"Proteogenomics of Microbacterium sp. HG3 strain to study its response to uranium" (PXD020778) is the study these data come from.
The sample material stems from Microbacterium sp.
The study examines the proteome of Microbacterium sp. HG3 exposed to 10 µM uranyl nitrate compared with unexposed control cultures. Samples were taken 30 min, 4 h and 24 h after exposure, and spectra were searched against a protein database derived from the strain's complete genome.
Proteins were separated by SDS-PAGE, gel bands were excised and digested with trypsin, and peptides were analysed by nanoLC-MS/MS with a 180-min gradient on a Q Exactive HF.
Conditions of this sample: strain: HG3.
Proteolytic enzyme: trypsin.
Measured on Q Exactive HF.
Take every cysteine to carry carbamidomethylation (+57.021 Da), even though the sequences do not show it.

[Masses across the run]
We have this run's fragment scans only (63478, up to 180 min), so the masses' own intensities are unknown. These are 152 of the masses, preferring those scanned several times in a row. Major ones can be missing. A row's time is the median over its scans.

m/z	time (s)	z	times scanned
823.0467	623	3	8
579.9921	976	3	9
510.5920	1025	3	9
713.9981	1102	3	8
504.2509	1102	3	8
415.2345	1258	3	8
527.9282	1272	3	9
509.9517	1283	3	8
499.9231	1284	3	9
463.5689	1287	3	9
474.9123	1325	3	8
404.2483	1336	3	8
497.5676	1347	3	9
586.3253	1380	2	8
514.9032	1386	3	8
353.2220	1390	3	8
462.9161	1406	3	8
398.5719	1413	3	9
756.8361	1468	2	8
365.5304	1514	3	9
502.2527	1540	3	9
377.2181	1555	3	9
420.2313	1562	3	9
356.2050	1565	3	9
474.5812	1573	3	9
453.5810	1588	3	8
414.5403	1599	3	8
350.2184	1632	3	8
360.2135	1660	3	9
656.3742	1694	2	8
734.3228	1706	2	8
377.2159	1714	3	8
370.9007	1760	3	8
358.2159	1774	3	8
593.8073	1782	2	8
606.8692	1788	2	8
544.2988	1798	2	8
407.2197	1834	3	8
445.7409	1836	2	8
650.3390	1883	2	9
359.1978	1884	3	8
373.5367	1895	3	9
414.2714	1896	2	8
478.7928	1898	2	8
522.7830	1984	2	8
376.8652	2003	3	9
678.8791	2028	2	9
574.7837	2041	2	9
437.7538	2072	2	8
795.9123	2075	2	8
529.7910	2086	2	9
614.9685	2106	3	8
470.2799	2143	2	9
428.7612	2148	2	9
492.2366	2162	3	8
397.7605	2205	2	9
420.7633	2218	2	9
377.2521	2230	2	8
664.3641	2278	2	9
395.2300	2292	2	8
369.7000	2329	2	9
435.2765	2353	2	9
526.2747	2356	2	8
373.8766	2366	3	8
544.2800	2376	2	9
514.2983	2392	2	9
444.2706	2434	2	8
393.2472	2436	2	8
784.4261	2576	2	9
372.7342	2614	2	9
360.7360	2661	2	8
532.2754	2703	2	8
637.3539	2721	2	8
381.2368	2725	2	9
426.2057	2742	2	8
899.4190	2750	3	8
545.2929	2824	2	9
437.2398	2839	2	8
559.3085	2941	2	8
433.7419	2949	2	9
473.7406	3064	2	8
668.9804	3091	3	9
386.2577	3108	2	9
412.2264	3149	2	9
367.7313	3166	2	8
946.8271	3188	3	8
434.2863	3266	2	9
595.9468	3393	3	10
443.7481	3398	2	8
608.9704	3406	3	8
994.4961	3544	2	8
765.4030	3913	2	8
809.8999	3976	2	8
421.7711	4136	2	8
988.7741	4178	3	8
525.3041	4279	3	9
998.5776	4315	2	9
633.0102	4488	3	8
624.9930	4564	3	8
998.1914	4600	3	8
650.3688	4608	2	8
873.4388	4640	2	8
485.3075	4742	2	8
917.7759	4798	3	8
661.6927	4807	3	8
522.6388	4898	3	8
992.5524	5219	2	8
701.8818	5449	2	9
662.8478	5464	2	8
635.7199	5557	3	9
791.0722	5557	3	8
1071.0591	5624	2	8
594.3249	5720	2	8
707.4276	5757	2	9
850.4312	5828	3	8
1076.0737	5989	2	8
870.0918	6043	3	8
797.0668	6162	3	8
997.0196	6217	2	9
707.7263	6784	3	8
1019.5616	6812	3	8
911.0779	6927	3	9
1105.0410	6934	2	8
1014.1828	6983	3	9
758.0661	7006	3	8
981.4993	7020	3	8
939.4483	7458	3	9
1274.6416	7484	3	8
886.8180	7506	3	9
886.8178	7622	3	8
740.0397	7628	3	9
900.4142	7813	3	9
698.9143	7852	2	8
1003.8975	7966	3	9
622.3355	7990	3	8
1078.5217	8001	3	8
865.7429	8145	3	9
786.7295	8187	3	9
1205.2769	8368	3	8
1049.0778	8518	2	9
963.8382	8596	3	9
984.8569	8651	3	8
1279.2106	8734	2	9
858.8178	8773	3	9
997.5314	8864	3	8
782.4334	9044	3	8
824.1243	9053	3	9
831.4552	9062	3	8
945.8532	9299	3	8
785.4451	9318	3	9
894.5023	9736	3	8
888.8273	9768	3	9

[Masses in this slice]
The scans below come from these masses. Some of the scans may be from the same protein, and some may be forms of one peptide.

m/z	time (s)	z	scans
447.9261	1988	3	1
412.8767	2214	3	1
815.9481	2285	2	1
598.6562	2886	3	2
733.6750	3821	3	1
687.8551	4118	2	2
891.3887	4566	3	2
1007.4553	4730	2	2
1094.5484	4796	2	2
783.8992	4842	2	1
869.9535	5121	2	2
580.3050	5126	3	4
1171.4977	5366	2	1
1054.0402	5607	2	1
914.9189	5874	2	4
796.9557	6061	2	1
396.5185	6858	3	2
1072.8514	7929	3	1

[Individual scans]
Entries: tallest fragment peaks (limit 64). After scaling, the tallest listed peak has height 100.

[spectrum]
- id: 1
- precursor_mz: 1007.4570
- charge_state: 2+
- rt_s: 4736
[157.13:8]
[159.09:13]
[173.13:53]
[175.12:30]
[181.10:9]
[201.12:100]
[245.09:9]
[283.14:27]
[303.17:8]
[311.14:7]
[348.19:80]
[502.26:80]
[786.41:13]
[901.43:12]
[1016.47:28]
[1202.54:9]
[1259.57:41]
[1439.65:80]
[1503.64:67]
Fragment matches: 175.12 [y1 +R] | 502.26 [y4 +PTE] | 786.41 [y7 +NGL] | 901.43 [y8 +D] | 1016.47 [y9 +D] | 1202.54 [y10 +W] | 1259.57 [y11 +G] | 1503.64 [y13 +PM(ox)] | 201.12 [b2 +TV] | 348.19 [b3 +F] | 1439.65 [y13-CH4SO] | 173.13 [a2] | 245.09 [int PM(ox)] | 283.14 [int FY-CO] | 311.14 [int FY] | 159.09 [immonium W]
Best candidate: TVFYPM(ox)GWDDNGLPTER (confidence 99%)
Source protein: Valine--tRNA ligase (valS, A0A4Y4B7A4, Microbacterium maritypicum)

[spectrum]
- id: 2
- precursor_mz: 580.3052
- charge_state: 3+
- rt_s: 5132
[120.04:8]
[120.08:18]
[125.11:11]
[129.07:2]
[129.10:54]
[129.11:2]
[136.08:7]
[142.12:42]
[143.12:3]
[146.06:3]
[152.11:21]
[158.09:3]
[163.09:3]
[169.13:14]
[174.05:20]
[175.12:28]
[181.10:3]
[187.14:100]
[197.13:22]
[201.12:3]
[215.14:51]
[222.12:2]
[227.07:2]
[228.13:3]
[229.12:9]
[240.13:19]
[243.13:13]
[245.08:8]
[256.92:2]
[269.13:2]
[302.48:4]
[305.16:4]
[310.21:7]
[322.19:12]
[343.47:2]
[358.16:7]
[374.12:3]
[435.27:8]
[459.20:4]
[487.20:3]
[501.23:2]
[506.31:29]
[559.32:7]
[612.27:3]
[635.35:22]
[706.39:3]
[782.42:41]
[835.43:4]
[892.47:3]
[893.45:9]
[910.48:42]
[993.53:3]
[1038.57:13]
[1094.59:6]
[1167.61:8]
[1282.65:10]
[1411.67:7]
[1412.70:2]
Fragment matches: 175.12 [y1 +R] | 322.19 [y2 +F] | 435.27 [y3 +L] | 506.31 [y4 +A] | 635.35 [y5 +E] | 782.42 [y6 +F] | 910.48 [y7 +Q] | 1038.57 [y8 +K] | 1167.61 [y9 +E] | 1282.65 [y10 +D] | 1411.67 [y11 +E] | 215.14 [b2 +LT] | 158.09 [y1-NH3] | 305.16 [y2-NH3] | 892.47 [y7-H2O] | 893.45 [y7-NH3] | 197.13 [b2-H2O] | 310.21 [b3-H2O] | 187.14 [a2] | 227.07 [int ED-H2O] | 243.13 [int IE] | 245.08 [int ED] | 358.16 [int IED] | 374.12 [int EDE] | 487.20 [int IEDE] | 501.23 [int DEKQ] | 120.08 [immonium F] | 129.11 [immonium R]
Best candidate: LTIEDEKQFEALFR (confidence 99%)
Source protein: Valine--tRNA ligase (valS, A0A4Y4B7A4, Microbacterium maritypicum)

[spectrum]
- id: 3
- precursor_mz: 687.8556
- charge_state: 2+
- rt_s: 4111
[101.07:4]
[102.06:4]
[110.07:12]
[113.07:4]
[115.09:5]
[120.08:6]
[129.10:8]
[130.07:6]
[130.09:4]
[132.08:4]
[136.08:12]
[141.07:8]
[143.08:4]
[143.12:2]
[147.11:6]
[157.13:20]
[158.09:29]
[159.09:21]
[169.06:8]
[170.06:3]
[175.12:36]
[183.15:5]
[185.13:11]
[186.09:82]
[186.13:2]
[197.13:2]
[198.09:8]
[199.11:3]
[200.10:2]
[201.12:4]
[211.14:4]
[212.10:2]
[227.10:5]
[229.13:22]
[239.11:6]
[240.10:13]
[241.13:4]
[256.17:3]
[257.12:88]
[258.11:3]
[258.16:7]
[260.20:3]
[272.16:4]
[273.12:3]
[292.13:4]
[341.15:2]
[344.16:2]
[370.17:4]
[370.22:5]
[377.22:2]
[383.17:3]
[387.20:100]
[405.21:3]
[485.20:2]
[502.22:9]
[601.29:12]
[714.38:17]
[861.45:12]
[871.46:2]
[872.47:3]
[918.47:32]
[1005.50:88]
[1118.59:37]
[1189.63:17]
Fragment matches: 175.12 [y1 +R] | 387.20 [y3 +PD] | 502.22 [y4 +D] | 601.29 [y5 +V] | 714.38 [y6 +I] | 861.45 [y7 +F] | 918.47 [y8 +G] | 1005.50 [y9 +S] | 1118.59 [y10 +I] | 1189.63 [y11 +A] | 186.09 [b2 +NA] | 257.12 [b3 +A] | 273.12 [y2-NH3] | 370.17 [y3-NH3] | 485.20 [y4-NH3] | 169.06 [b2-NH3] | 239.11 [b3-H2O] | 240.10 [b3-NH3] | 158.09 [a2] | 229.13 [a3] | 115.09 [int AA-CO] | 143.08 [int AA] | 157.13 [int AI-CO] | 185.13 [int AI] | 201.12 [int IS] | 256.17 [int AAI] | 272.16 [int AIS] | 292.13 [int SGF] | 405.21 [int ISGF] | 120.08 [immonium F]
Best candidate: NAAISGFIVDPDR (confidence 99%)
Source protein: Valine--tRNA ligase (valS, A0A4Y4B7A4, Microbacterium maritypicum)

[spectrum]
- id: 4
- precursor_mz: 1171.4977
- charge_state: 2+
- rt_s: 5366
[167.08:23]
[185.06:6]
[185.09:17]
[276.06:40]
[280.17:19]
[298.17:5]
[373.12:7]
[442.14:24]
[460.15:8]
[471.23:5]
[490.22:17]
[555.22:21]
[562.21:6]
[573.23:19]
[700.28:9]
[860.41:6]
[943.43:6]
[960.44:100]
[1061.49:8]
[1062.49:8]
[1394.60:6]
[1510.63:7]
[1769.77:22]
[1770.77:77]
Fragment matches: 490.22 [y5] | 960.44 [y9] | 1061.49 [y10 +T] | 1769.77 [y16] | 276.06 [b2 +CD] | 373.12 [b3 +P] | 460.15 [b4 +S] | 573.23 [b5 +L] | 442.14 [b4-H2O] | 555.22 [b5-H2O] | 167.08 [int PS-H2O] | 185.09 [int PS] | 280.17 [int PSL-H2O] | 298.17 [int PSL] | 562.21 [int PYDAD] | 1062.49 [y10 iso1]
Best candidate: CDPSLPYDADFTPPFEGGDNK (confidence 90%)
Source protein: Valine--tRNA ligase (valS, A0A4Y4B7A4, Microbacterium maritypicum)

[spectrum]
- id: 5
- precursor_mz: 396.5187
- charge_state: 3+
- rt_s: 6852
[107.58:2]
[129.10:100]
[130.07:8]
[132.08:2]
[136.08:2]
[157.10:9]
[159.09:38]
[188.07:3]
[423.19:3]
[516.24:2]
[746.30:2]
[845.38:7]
Fragment matches: 516.24 [y8++] | 159.09 [immonium W]
Best candidate: RLPDDWDDR (confidence 60%)
Source protein: DUF4184 family protein (PWF71_06005, A0AAJ5VDD3, Microbacterium maritypicum), if the peptide is right

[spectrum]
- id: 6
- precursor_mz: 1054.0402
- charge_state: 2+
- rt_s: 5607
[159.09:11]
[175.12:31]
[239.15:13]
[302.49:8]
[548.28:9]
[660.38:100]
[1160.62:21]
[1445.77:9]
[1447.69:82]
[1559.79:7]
Fragment matches: 175.12 [y1 +R] | 660.38 [y5] | 1559.79 [y14] | 548.28 [b4] | 1447.69 [b13] | 239.15 [b2-NH3] | 159.09 [immonium W]
Best candidate: VRYENWVGGLTGDWLVSR (confidence 90%)
Source protein: Valine--tRNA ligase (valS, A0A4Y4B7A4, Microbacterium maritypicum)

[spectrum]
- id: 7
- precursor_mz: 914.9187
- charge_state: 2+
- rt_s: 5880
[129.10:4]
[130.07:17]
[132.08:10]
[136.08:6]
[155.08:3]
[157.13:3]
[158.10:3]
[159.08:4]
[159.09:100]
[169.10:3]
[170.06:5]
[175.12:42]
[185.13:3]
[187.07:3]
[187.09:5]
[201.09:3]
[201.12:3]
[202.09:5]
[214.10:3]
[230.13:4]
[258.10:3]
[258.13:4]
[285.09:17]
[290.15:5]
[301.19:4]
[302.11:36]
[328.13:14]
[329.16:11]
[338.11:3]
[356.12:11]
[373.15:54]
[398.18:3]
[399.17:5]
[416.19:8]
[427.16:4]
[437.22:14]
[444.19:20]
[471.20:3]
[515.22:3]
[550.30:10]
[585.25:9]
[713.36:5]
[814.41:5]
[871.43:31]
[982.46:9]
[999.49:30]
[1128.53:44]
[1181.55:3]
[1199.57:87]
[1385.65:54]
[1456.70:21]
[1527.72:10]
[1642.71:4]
Fragment matches: 175.12 [y1 +R] | 290.15 [y2 +D] | 437.22 [y3 +F] | 550.30 [y4 +L] | 713.36 [y5 +Y] | 814.41 [y6 +T] | 871.43 [y7 +G] | 999.49 [y8 +Q] | 1128.53 [y9 +E] | 1199.57 [y10 +A] | 1385.65 [y11 +W] | 1456.70 [y12 +A] | 1527.72 [y13 +A] | 302.11 [b2 +WD] | 373.15 [b3 +A] | 444.19 [b4 +A] | 982.46 [y8-NH3] | 1181.55 [y10-H2O] | 416.19 [a4] | 187.07 [int DA] | 201.09 [int AE] | 329.16 [int AAW] | 515.22 [int WAEQ] | 136.08 [immonium Y] | 159.09 [immonium W]
Best candidate: WDAAWAEQGTYLFDR (confidence 99%)
Source protein: a variant or close relative of Valine--tRNA ligase (valS, A0A4Y4B7A4, Microbacterium maritypicum)

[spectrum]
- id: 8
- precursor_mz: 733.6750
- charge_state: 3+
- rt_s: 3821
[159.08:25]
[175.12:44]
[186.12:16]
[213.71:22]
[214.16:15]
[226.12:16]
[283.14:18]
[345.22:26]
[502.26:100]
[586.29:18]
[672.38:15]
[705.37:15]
Fragment matches: 175.12 [y1 +R] | 502.26 [y4 +PTE] | 672.38 [y6 +GL] | 186.12 [b2 +GK]
Best candidate: GKTVFYPM(ox)GWDDNGLPTER (confidence 60%)
Source protein: Valine--tRNA ligase (valS, A0A4Y4B7A4, Microbacterium maritypicum), if the peptide is right

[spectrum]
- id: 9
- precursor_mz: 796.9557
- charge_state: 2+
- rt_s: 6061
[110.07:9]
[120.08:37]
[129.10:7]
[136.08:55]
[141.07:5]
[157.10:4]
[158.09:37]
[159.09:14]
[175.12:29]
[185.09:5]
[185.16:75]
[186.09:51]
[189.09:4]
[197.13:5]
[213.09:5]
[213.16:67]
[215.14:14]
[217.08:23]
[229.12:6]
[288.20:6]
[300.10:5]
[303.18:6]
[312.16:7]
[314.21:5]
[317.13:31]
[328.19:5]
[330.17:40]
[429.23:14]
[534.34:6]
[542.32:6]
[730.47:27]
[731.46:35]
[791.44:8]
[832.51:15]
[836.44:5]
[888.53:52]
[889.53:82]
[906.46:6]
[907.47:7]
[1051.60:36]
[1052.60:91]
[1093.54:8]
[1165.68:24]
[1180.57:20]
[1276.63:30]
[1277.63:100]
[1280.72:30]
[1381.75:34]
Fragment matches: 175.12 [y1 +R] | 288.20 [y2 +L] | 534.34 [y4 +FV] | 730.47 [y6 +PV] | 888.53 [y8 +GT] | 1051.60 [y9 +Y] | 213.16 [b2 +VL] | 314.21 [b3 +T] | 429.23 [b4 +D] | 542.32 [b5 +L] | 158.09 [y1-NH3] | 185.16 [a2] | 312.16 [int LTD-H2O] | 330.17 [int LTD] | 120.08 [immonium F] | 136.08 [immonium Y]
Best candidate: VLTDLYGTPVFVLR (confidence 99%)
Source protein: Metal ABC transporter ATP-binding protein (F6W70_00430, A0AAD3ZZ03, Microbacterium maritypicum)
Another precursor seems to contribute: NAMPSWDEIVFGAR/2 at m/z 796.88, with 186.09 [b2] | 303.18 [y3] | 317.13 [b3] | 791.44 [y7] | 1276.63 [y11]

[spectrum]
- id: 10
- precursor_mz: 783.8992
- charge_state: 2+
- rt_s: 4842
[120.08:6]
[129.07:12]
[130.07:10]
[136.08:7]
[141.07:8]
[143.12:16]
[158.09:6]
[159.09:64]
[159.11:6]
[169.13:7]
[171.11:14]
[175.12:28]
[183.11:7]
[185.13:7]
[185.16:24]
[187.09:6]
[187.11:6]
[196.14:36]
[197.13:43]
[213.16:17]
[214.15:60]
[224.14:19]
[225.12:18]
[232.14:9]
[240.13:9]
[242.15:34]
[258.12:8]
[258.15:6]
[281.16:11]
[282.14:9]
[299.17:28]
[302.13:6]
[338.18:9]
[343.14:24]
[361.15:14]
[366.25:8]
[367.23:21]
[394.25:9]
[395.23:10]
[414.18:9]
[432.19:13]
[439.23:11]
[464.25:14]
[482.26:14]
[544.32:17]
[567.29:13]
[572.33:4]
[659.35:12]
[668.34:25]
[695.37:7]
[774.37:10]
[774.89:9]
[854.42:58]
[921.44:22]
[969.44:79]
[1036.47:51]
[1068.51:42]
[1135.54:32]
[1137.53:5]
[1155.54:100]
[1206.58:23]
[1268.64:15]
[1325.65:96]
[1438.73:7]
Fragment matches: 175.12 [y1 +R] | 338.18 [y2 +Y] | 439.23 [y3 +T] | 567.29 [y4 +Q] | 668.34 [y5 +T] | 854.42 [y6 +W] | 969.44 [y7 +D] | 1068.51 [y8 +V] | 1155.54 [y9 +S] | 1325.65 [y11 +GL] | 1438.73 [y12 +L] | 242.15 [b2 +QL] | 299.17 [b3 +G] | 158.09 [y1-NH3] | 1137.53 [y9-H2O] | 224.14 [b2-H2O] | 225.12 [b2-NH3] | 281.16 [b3-H2O] | 282.14 [b3-NH3] | 394.25 [b4-H2O] | 395.23 [b4-NH3] | 482.26 [b5-NH3] | 695.37 [b7-H2O] | 214.15 [a2] | 774.89 [parent-H2O++] | 143.12 [int LG-CO] | 159.11 [int SV-CO] | 171.11 [int LG] | 187.11 [int SV] | 240.13 [int GLS-H2O] | 258.15 [int GLS] | 302.13 [int SVD] | 136.08 [immonium Y] | 159.09 [immonium W]
Best candidate: QLGLSVDWTQTYR (confidence 99%)
Source protein: Valine--tRNA ligase (valS, A0A4Y4B7A4, Microbacterium maritypicum)

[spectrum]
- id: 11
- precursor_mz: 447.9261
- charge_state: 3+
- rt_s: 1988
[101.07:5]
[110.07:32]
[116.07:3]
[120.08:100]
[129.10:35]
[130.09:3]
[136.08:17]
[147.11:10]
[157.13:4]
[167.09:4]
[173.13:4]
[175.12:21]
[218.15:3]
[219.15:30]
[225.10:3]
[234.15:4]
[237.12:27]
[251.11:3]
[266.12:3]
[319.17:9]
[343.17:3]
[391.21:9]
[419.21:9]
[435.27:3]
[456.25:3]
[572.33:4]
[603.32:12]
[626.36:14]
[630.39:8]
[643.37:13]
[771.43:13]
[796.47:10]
Fragment matches: 175.12 [y1 +R] | 319.17 [y3 +GS] | 603.32 [y6 +GVQ] | 343.17 [b3 +ARD] | 456.25 [b4 +L] | 626.36 [b6 +VA] | 796.47 [b8 +LG] | 101.07 [immonium Q]
Best candidate: ARDLVALGVQGSR (confidence 99%)
Source protein: Metal ABC transporter ATP-binding protein (F6W70_00430, A0AAD3ZZ03, Microbacterium maritypicum)

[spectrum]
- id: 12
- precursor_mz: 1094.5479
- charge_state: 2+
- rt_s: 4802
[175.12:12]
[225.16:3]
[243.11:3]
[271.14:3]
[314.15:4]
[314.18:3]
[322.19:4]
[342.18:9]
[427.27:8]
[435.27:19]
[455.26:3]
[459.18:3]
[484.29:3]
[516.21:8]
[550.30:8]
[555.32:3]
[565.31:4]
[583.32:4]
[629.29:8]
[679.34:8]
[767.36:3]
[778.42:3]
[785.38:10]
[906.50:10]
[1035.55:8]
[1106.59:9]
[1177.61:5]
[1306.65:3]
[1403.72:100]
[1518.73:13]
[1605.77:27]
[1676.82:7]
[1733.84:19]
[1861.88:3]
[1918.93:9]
Fragment matches: 175.12 [y1 +R] | 322.19 [y2 +F] | 435.27 [y3 +L] | 550.30 [y4 +D] | 679.34 [y5 +E] | 778.42 [y6 +V] | 906.50 [y7 +K] | 1035.55 [y8 +E] | 1106.59 [y9 +A] | 1177.61 [y10 +A] | 1306.65 [y11 +E] | 1403.72 [y12 +P] | 1518.73 [y13 +D] | 1605.77 [y14 +S] | 1676.82 [y15 +A] | 1733.84 [y16 +G] | 1861.88 [y18 +GA] | 1918.93 [y19 +G] | 455.26 [b6] | 583.32 [b8 +GA] | 785.38 [b10 +SD] | 565.31 [b8-H2O] | 767.36 [b10-H2O] | 427.27 [a6] | 243.11 [int GGAG]
Best candidate: GVIGGAGASDPEAAEKVEDLFR (confidence 99%)

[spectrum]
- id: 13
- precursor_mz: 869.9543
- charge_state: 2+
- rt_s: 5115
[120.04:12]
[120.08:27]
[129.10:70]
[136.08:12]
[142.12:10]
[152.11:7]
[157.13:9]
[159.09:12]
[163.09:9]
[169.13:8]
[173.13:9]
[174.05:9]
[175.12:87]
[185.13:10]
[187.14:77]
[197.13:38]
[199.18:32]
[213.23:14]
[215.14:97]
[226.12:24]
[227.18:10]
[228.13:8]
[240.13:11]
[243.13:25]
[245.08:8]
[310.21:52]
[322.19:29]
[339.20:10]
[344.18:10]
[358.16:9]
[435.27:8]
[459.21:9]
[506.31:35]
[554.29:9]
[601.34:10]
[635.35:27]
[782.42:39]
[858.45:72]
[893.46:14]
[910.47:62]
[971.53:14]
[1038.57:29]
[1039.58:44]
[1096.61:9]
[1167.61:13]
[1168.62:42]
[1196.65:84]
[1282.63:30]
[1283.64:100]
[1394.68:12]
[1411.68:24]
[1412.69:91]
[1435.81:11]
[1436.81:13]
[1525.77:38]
Same neutral mass as scan 2, in a different charge state and at about the same time. The peaks in common include that scan's y4, y5, y6, y7, y8, y9, y10 and y11.
Fragment matches: 175.12 [y1 +R] | 322.19 [y2 +F] | 435.27 [y3 +L] | 506.31 [y4 +A] | 635.35 [y5 +E] | 782.42 [y6 +F] | 910.47 [y7 +Q] | 1038.57 [y8 +K] | 1167.61 [y9 +E] | 1282.63 [y10 +D] | 1411.68 [y11 +E] | 215.14 [b2 +LT] | 893.46 [y7-NH3] | 1394.68 [y11-NH3] | 197.13 [b2-H2O] | 310.21 [b3-H2O] | 554.29 [b5-H2O] | 187.14 [a2] | 157.13 [int AL-CO] | 185.13 [int AL] | 243.13 [int IE] | 245.08 [int ED] | 344.18 [int TIE] | 358.16 [int IED] | 459.21 [int TIED] | 120.08 [immonium F]
Best candidate: LTIEDEKQFEALFR (confidence 99%)
Source protein: Valine--tRNA ligase (valS, A0A4Y4B7A4, Microbacterium maritypicum)

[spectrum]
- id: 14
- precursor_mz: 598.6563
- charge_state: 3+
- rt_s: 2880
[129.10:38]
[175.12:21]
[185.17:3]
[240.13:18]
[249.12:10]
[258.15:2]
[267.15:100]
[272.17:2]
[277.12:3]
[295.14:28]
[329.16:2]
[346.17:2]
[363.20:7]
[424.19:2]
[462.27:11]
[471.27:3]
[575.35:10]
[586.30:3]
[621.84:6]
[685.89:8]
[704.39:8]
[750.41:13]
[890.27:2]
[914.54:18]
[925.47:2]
Fragment matches: 175.12 [y1 +R] | 363.20 [y3 +ST] | 462.27 [y4 +V] | 575.35 [y5 +I] | 704.39 [y6 +E] | 914.54 [y8 +PL] | 621.84 [y11++ +GDR] | 685.89 [y12++ +K] | 750.41 [y13++ +E] | 295.14 [b2 +FF] | 424.19 [b3 +E] | 346.17 [y3-NH3] | 267.15 [a2] | 240.13 [int EK-H2O] | 249.12 [int FE-CO] | 258.15 [int EK] | 277.12 [int FE] | 329.16 [int GDR]
Best candidate: FFEKGDRPLEIVSTR (confidence 99%)
Source protein: Valine--tRNA ligase (valS, A0A4Y4B7A4, Microbacterium maritypicum)

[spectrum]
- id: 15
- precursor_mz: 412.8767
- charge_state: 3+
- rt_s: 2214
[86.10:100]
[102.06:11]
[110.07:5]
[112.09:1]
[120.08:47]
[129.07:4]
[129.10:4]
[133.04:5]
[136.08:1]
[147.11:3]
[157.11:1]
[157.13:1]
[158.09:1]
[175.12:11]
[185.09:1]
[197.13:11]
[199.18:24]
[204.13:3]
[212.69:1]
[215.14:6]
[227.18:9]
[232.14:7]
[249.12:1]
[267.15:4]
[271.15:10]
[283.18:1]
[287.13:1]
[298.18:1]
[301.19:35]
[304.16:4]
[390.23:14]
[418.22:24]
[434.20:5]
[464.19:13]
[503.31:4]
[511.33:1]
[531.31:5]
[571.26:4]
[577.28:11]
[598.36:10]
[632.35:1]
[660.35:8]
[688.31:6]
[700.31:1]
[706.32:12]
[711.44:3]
Fragment matches: 175.12 [y1 +R] | 304.16 [y2 +E] | 464.19 [y3 +C] | 577.28 [y4 +L] | 706.32 [y5 +E] | 271.15 [b2 +RN] | 418.22 [b3 +F] | 531.31 [b4 +I] | 660.35 [b5 +E] | 157.11 [y1-H2O] | 158.09 [y1-NH3] | 287.13 [y2-NH3] | 688.31 [y5-H2O] | 390.23 [a3] | 503.31 [a4] | 632.35 [a5] | 86.10 [immonium L/I] | 102.06 [immonium E] | 112.09 [immonium R-NH3] | 120.08 [immonium F] | 133.04 [immonium C(cam)]
Best candidate: RNFIELCER (confidence 99%)
Source protein: Valine--tRNA ligase (valS, A0A4Y4B7A4, Microbacterium maritypicum)

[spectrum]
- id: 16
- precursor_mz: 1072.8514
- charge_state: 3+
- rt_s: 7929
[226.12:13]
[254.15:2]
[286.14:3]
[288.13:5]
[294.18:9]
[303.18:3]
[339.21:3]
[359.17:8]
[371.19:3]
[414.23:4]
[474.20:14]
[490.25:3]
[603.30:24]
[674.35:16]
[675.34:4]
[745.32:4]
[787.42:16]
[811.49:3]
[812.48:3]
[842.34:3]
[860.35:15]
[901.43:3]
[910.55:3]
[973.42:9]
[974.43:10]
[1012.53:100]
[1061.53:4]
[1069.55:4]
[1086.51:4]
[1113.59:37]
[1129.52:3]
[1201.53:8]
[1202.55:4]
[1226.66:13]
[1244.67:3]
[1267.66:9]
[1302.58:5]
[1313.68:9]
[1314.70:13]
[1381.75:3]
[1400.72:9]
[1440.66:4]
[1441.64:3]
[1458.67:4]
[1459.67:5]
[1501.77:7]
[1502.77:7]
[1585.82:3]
Fragment matches: 303.18 [y2 +QR] | 603.30 [y5 +GGW] | 674.35 [y6 +A] | 787.42 [y7 +L] | 1012.53 [y9 +PQ] | 1113.59 [y10 +T] | 1226.66 [y11 +L] | 1313.68 [y12 +S] | 1400.72 [y13 +S] | 1501.77 [y14 +T] | 254.15 [b3 +GVP] | 1129.52 [b12] | 1458.67 [b15 +LDT] | 1440.66 [b15-H2O] | 226.12 [int PQ] | 288.13 [int TW] | 339.21 [int PQL] | 359.17 [int TWA] | 474.20 [int DTWA] | 1459.67 [b15 iso1] | 1502.77 [y14 iso1]
Best candidate: GVPGGFDAEADILDTWATSSLTPQLAGGWQR (confidence 90%)
Source protein: Valine--tRNA ligase (valS, A0A4Y4B7A4, Microbacterium maritypicum)

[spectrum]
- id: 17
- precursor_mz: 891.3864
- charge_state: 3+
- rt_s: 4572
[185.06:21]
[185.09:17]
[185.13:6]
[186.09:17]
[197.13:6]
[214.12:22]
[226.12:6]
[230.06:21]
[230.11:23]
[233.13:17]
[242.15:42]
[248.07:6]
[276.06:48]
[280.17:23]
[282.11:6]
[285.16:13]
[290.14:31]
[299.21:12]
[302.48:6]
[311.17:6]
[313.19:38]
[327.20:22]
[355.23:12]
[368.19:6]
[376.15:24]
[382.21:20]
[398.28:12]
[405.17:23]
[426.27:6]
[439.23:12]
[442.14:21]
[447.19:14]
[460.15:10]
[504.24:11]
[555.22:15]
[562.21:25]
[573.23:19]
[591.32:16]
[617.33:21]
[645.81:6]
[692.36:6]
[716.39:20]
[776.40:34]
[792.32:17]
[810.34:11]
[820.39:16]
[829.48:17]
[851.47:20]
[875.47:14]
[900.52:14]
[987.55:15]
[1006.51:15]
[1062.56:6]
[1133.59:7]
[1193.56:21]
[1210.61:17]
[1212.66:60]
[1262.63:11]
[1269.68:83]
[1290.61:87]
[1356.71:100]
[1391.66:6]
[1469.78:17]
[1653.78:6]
Compared with scan 4, this peptide measures about 330.16 Da heavier. Recurring here: scan 4's b2, b4 and b5. Moved by the same mass: that scan's y5 to 820.39 (y8 here), y9 to 1290.61 (y12 here), y10 to 1391.66 (y13 here).
Fragment matches: 591.32 [y5] | 820.39 [y8 +GGD] | 1193.56 [y11 +PFE] | 1290.61 [y12 +P] | 645.81 [y12++] | 1391.66 [y13 +T] | 1653.78 [y15 +DF] | 276.06 [b2 +CD] | 460.15 [b4 +PS] | 573.23 [b5 +L] | 442.14 [b4-H2O] | 555.22 [b5-H2O] | 248.07 [a2] | 376.15 [int PYD] | 447.19 [int PYDA] | 562.21 [int PYDAD]
Best candidate: CDPSLPYDADFTPPFEGGDNKSSR (confidence 90%)
Source protein: Valine--tRNA ligase (valS, A0A4Y4B7A4, Microbacterium maritypicum)

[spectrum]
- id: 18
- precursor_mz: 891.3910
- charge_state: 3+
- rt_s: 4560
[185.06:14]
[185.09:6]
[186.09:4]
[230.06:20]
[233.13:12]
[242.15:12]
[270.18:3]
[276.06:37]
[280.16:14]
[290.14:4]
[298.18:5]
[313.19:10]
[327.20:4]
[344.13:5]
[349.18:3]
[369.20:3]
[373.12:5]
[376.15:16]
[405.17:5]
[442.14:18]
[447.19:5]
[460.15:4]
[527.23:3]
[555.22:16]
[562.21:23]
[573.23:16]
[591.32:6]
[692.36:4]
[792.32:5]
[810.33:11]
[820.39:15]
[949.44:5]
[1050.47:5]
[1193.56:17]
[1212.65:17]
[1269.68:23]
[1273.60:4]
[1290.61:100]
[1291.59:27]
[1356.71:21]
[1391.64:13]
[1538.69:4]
Same precursor as scan 17 and at about the same time. Shared peaks include scan 17's b2, b4, b5, y5, y8, y11, y12 and y13.
Fragment matches: 349.18 [y3 +SSR] | 591.32 [y5 +NK] | 820.39 [y8 +GGD] | 949.44 [y9 +E] | 1193.56 [y11 +PF] | 1290.61 [y12 +P] | 1391.64 [y13 +T] | 1538.69 [y14 +F] | 1050.47 [y19++] | 276.06 [b2 +CD] | 373.12 [b3 +P] | 460.15 [b4 +S] | 573.23 [b5 +L] | 1273.60 [y12-NH3] | 442.14 [b4-H2O] | 555.22 [b5-H2O] | 185.09 [int PS] | 280.16 [int PSL-H2O] | 298.18 [int PSL] | 376.15 [int PYD] | 447.19 [int PYDA] | 562.21 [int PYDAD]
Best candidate: CDPSLPYDADFTPPFEGGDNKSSR (confidence 99%)
Source protein: Valine--tRNA ligase (valS, A0A4Y4B7A4, Microbacterium maritypicum)

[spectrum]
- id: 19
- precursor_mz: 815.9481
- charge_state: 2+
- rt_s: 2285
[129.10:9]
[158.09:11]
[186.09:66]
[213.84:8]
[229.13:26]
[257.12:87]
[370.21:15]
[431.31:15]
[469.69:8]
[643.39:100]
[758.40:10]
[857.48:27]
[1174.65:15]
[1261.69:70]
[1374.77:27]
Relative to scan 3, this peptide measures about 256.18 Da heavier. Recurring here: scan 3's b2 and b3. Moved by the same mass: that scan's y1 to 431.31 (y3 here), y3 to 643.39 (y5 here), y4 to 758.40 (y6 here), y5 to 857.48 (y7 here), y8 to 1174.65 (y10 here).
Fragment matches: 431.31 [y3 +RKK] | 643.39 [y5 +PD] | 758.40 [y6 +D] | 857.48 [y7 +V] | 1174.65 [y10 +GFI] | 1261.69 [y11 +S] | 1374.77 [y12 +I] | 186.09 [b2 +NA] | 257.12 [b3 +A] | 370.21 [b4 +I] | 129.10 [y1-H2O] | 158.09 [a2] | 229.13 [a3]
Best candidate: NAAISGFIVDPDRKK (confidence 99%)
Source protein: Valine--tRNA ligase (valS, A0A4Y4B7A4, Microbacterium maritypicum)

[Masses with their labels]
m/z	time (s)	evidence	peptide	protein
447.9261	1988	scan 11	ARDLVALGVQGSR	Metal ABC transporter ATP-binding protein (A0AAD3ZZ03)
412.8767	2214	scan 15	RNFIELCER	valS
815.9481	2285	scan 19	NAAISGFIVDPDRKK	valS
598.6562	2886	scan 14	FFEKGDRPLEIVSTR	valS
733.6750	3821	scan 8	GKTVFYPM(ox)GWDDNGLPTER (uncertain)	valS, if the peptide is right
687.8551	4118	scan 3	NAAISGFIVDPDR	valS
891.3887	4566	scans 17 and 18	CDPSLPYDADFTPPFEGGDNKSSR	valS
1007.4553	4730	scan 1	TVFYPM(ox)GWDDNGLPTER	valS
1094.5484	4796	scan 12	GVIGGAGASDPEAAEKVEDLFR	-
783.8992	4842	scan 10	QLGLSVDWTQTYR	valS
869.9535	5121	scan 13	LTIEDEKQFEALFR	valS
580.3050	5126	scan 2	LTIEDEKQFEALFR	valS
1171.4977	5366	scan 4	CDPSLPYDADFTPPFEGGDNK	valS
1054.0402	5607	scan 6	VRYENWVGGLTGDWLVSR	valS
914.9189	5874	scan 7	WDAAWAEQGTYLFDR	a variant or close relative of valS
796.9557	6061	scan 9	VLTDLYGTPVFVLR	Metal ABC transporter ATP-binding protein (A0AAD3ZZ03)
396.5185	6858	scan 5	RLPDDWDDR (uncertain)	DUF4184 family protein (A0AAJ5VDD3), if the peptide is right
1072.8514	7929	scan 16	GVPGGFDAEADILDTWATSSLTPQLAGGWQR	valS

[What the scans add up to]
- Scans 1, 2, 3, 4, 6, 7, 10, 13, 14, 15, 16, 17, 18 and 19: 12 peptides of Valine--tRNA ligase (valS, A0A4Y4B7A4, Microbacterium maritypicum) or of its close relatives. Scan 8 may belong here too.
- Scans 9 and 11: 2 peptides of Metal ABC transporter ATP-binding protein (F6W70_00430, A0AAD3ZZ03, Microbacterium maritypicum). These scans cover residues 99-111 and 236-249 of its 277 residues.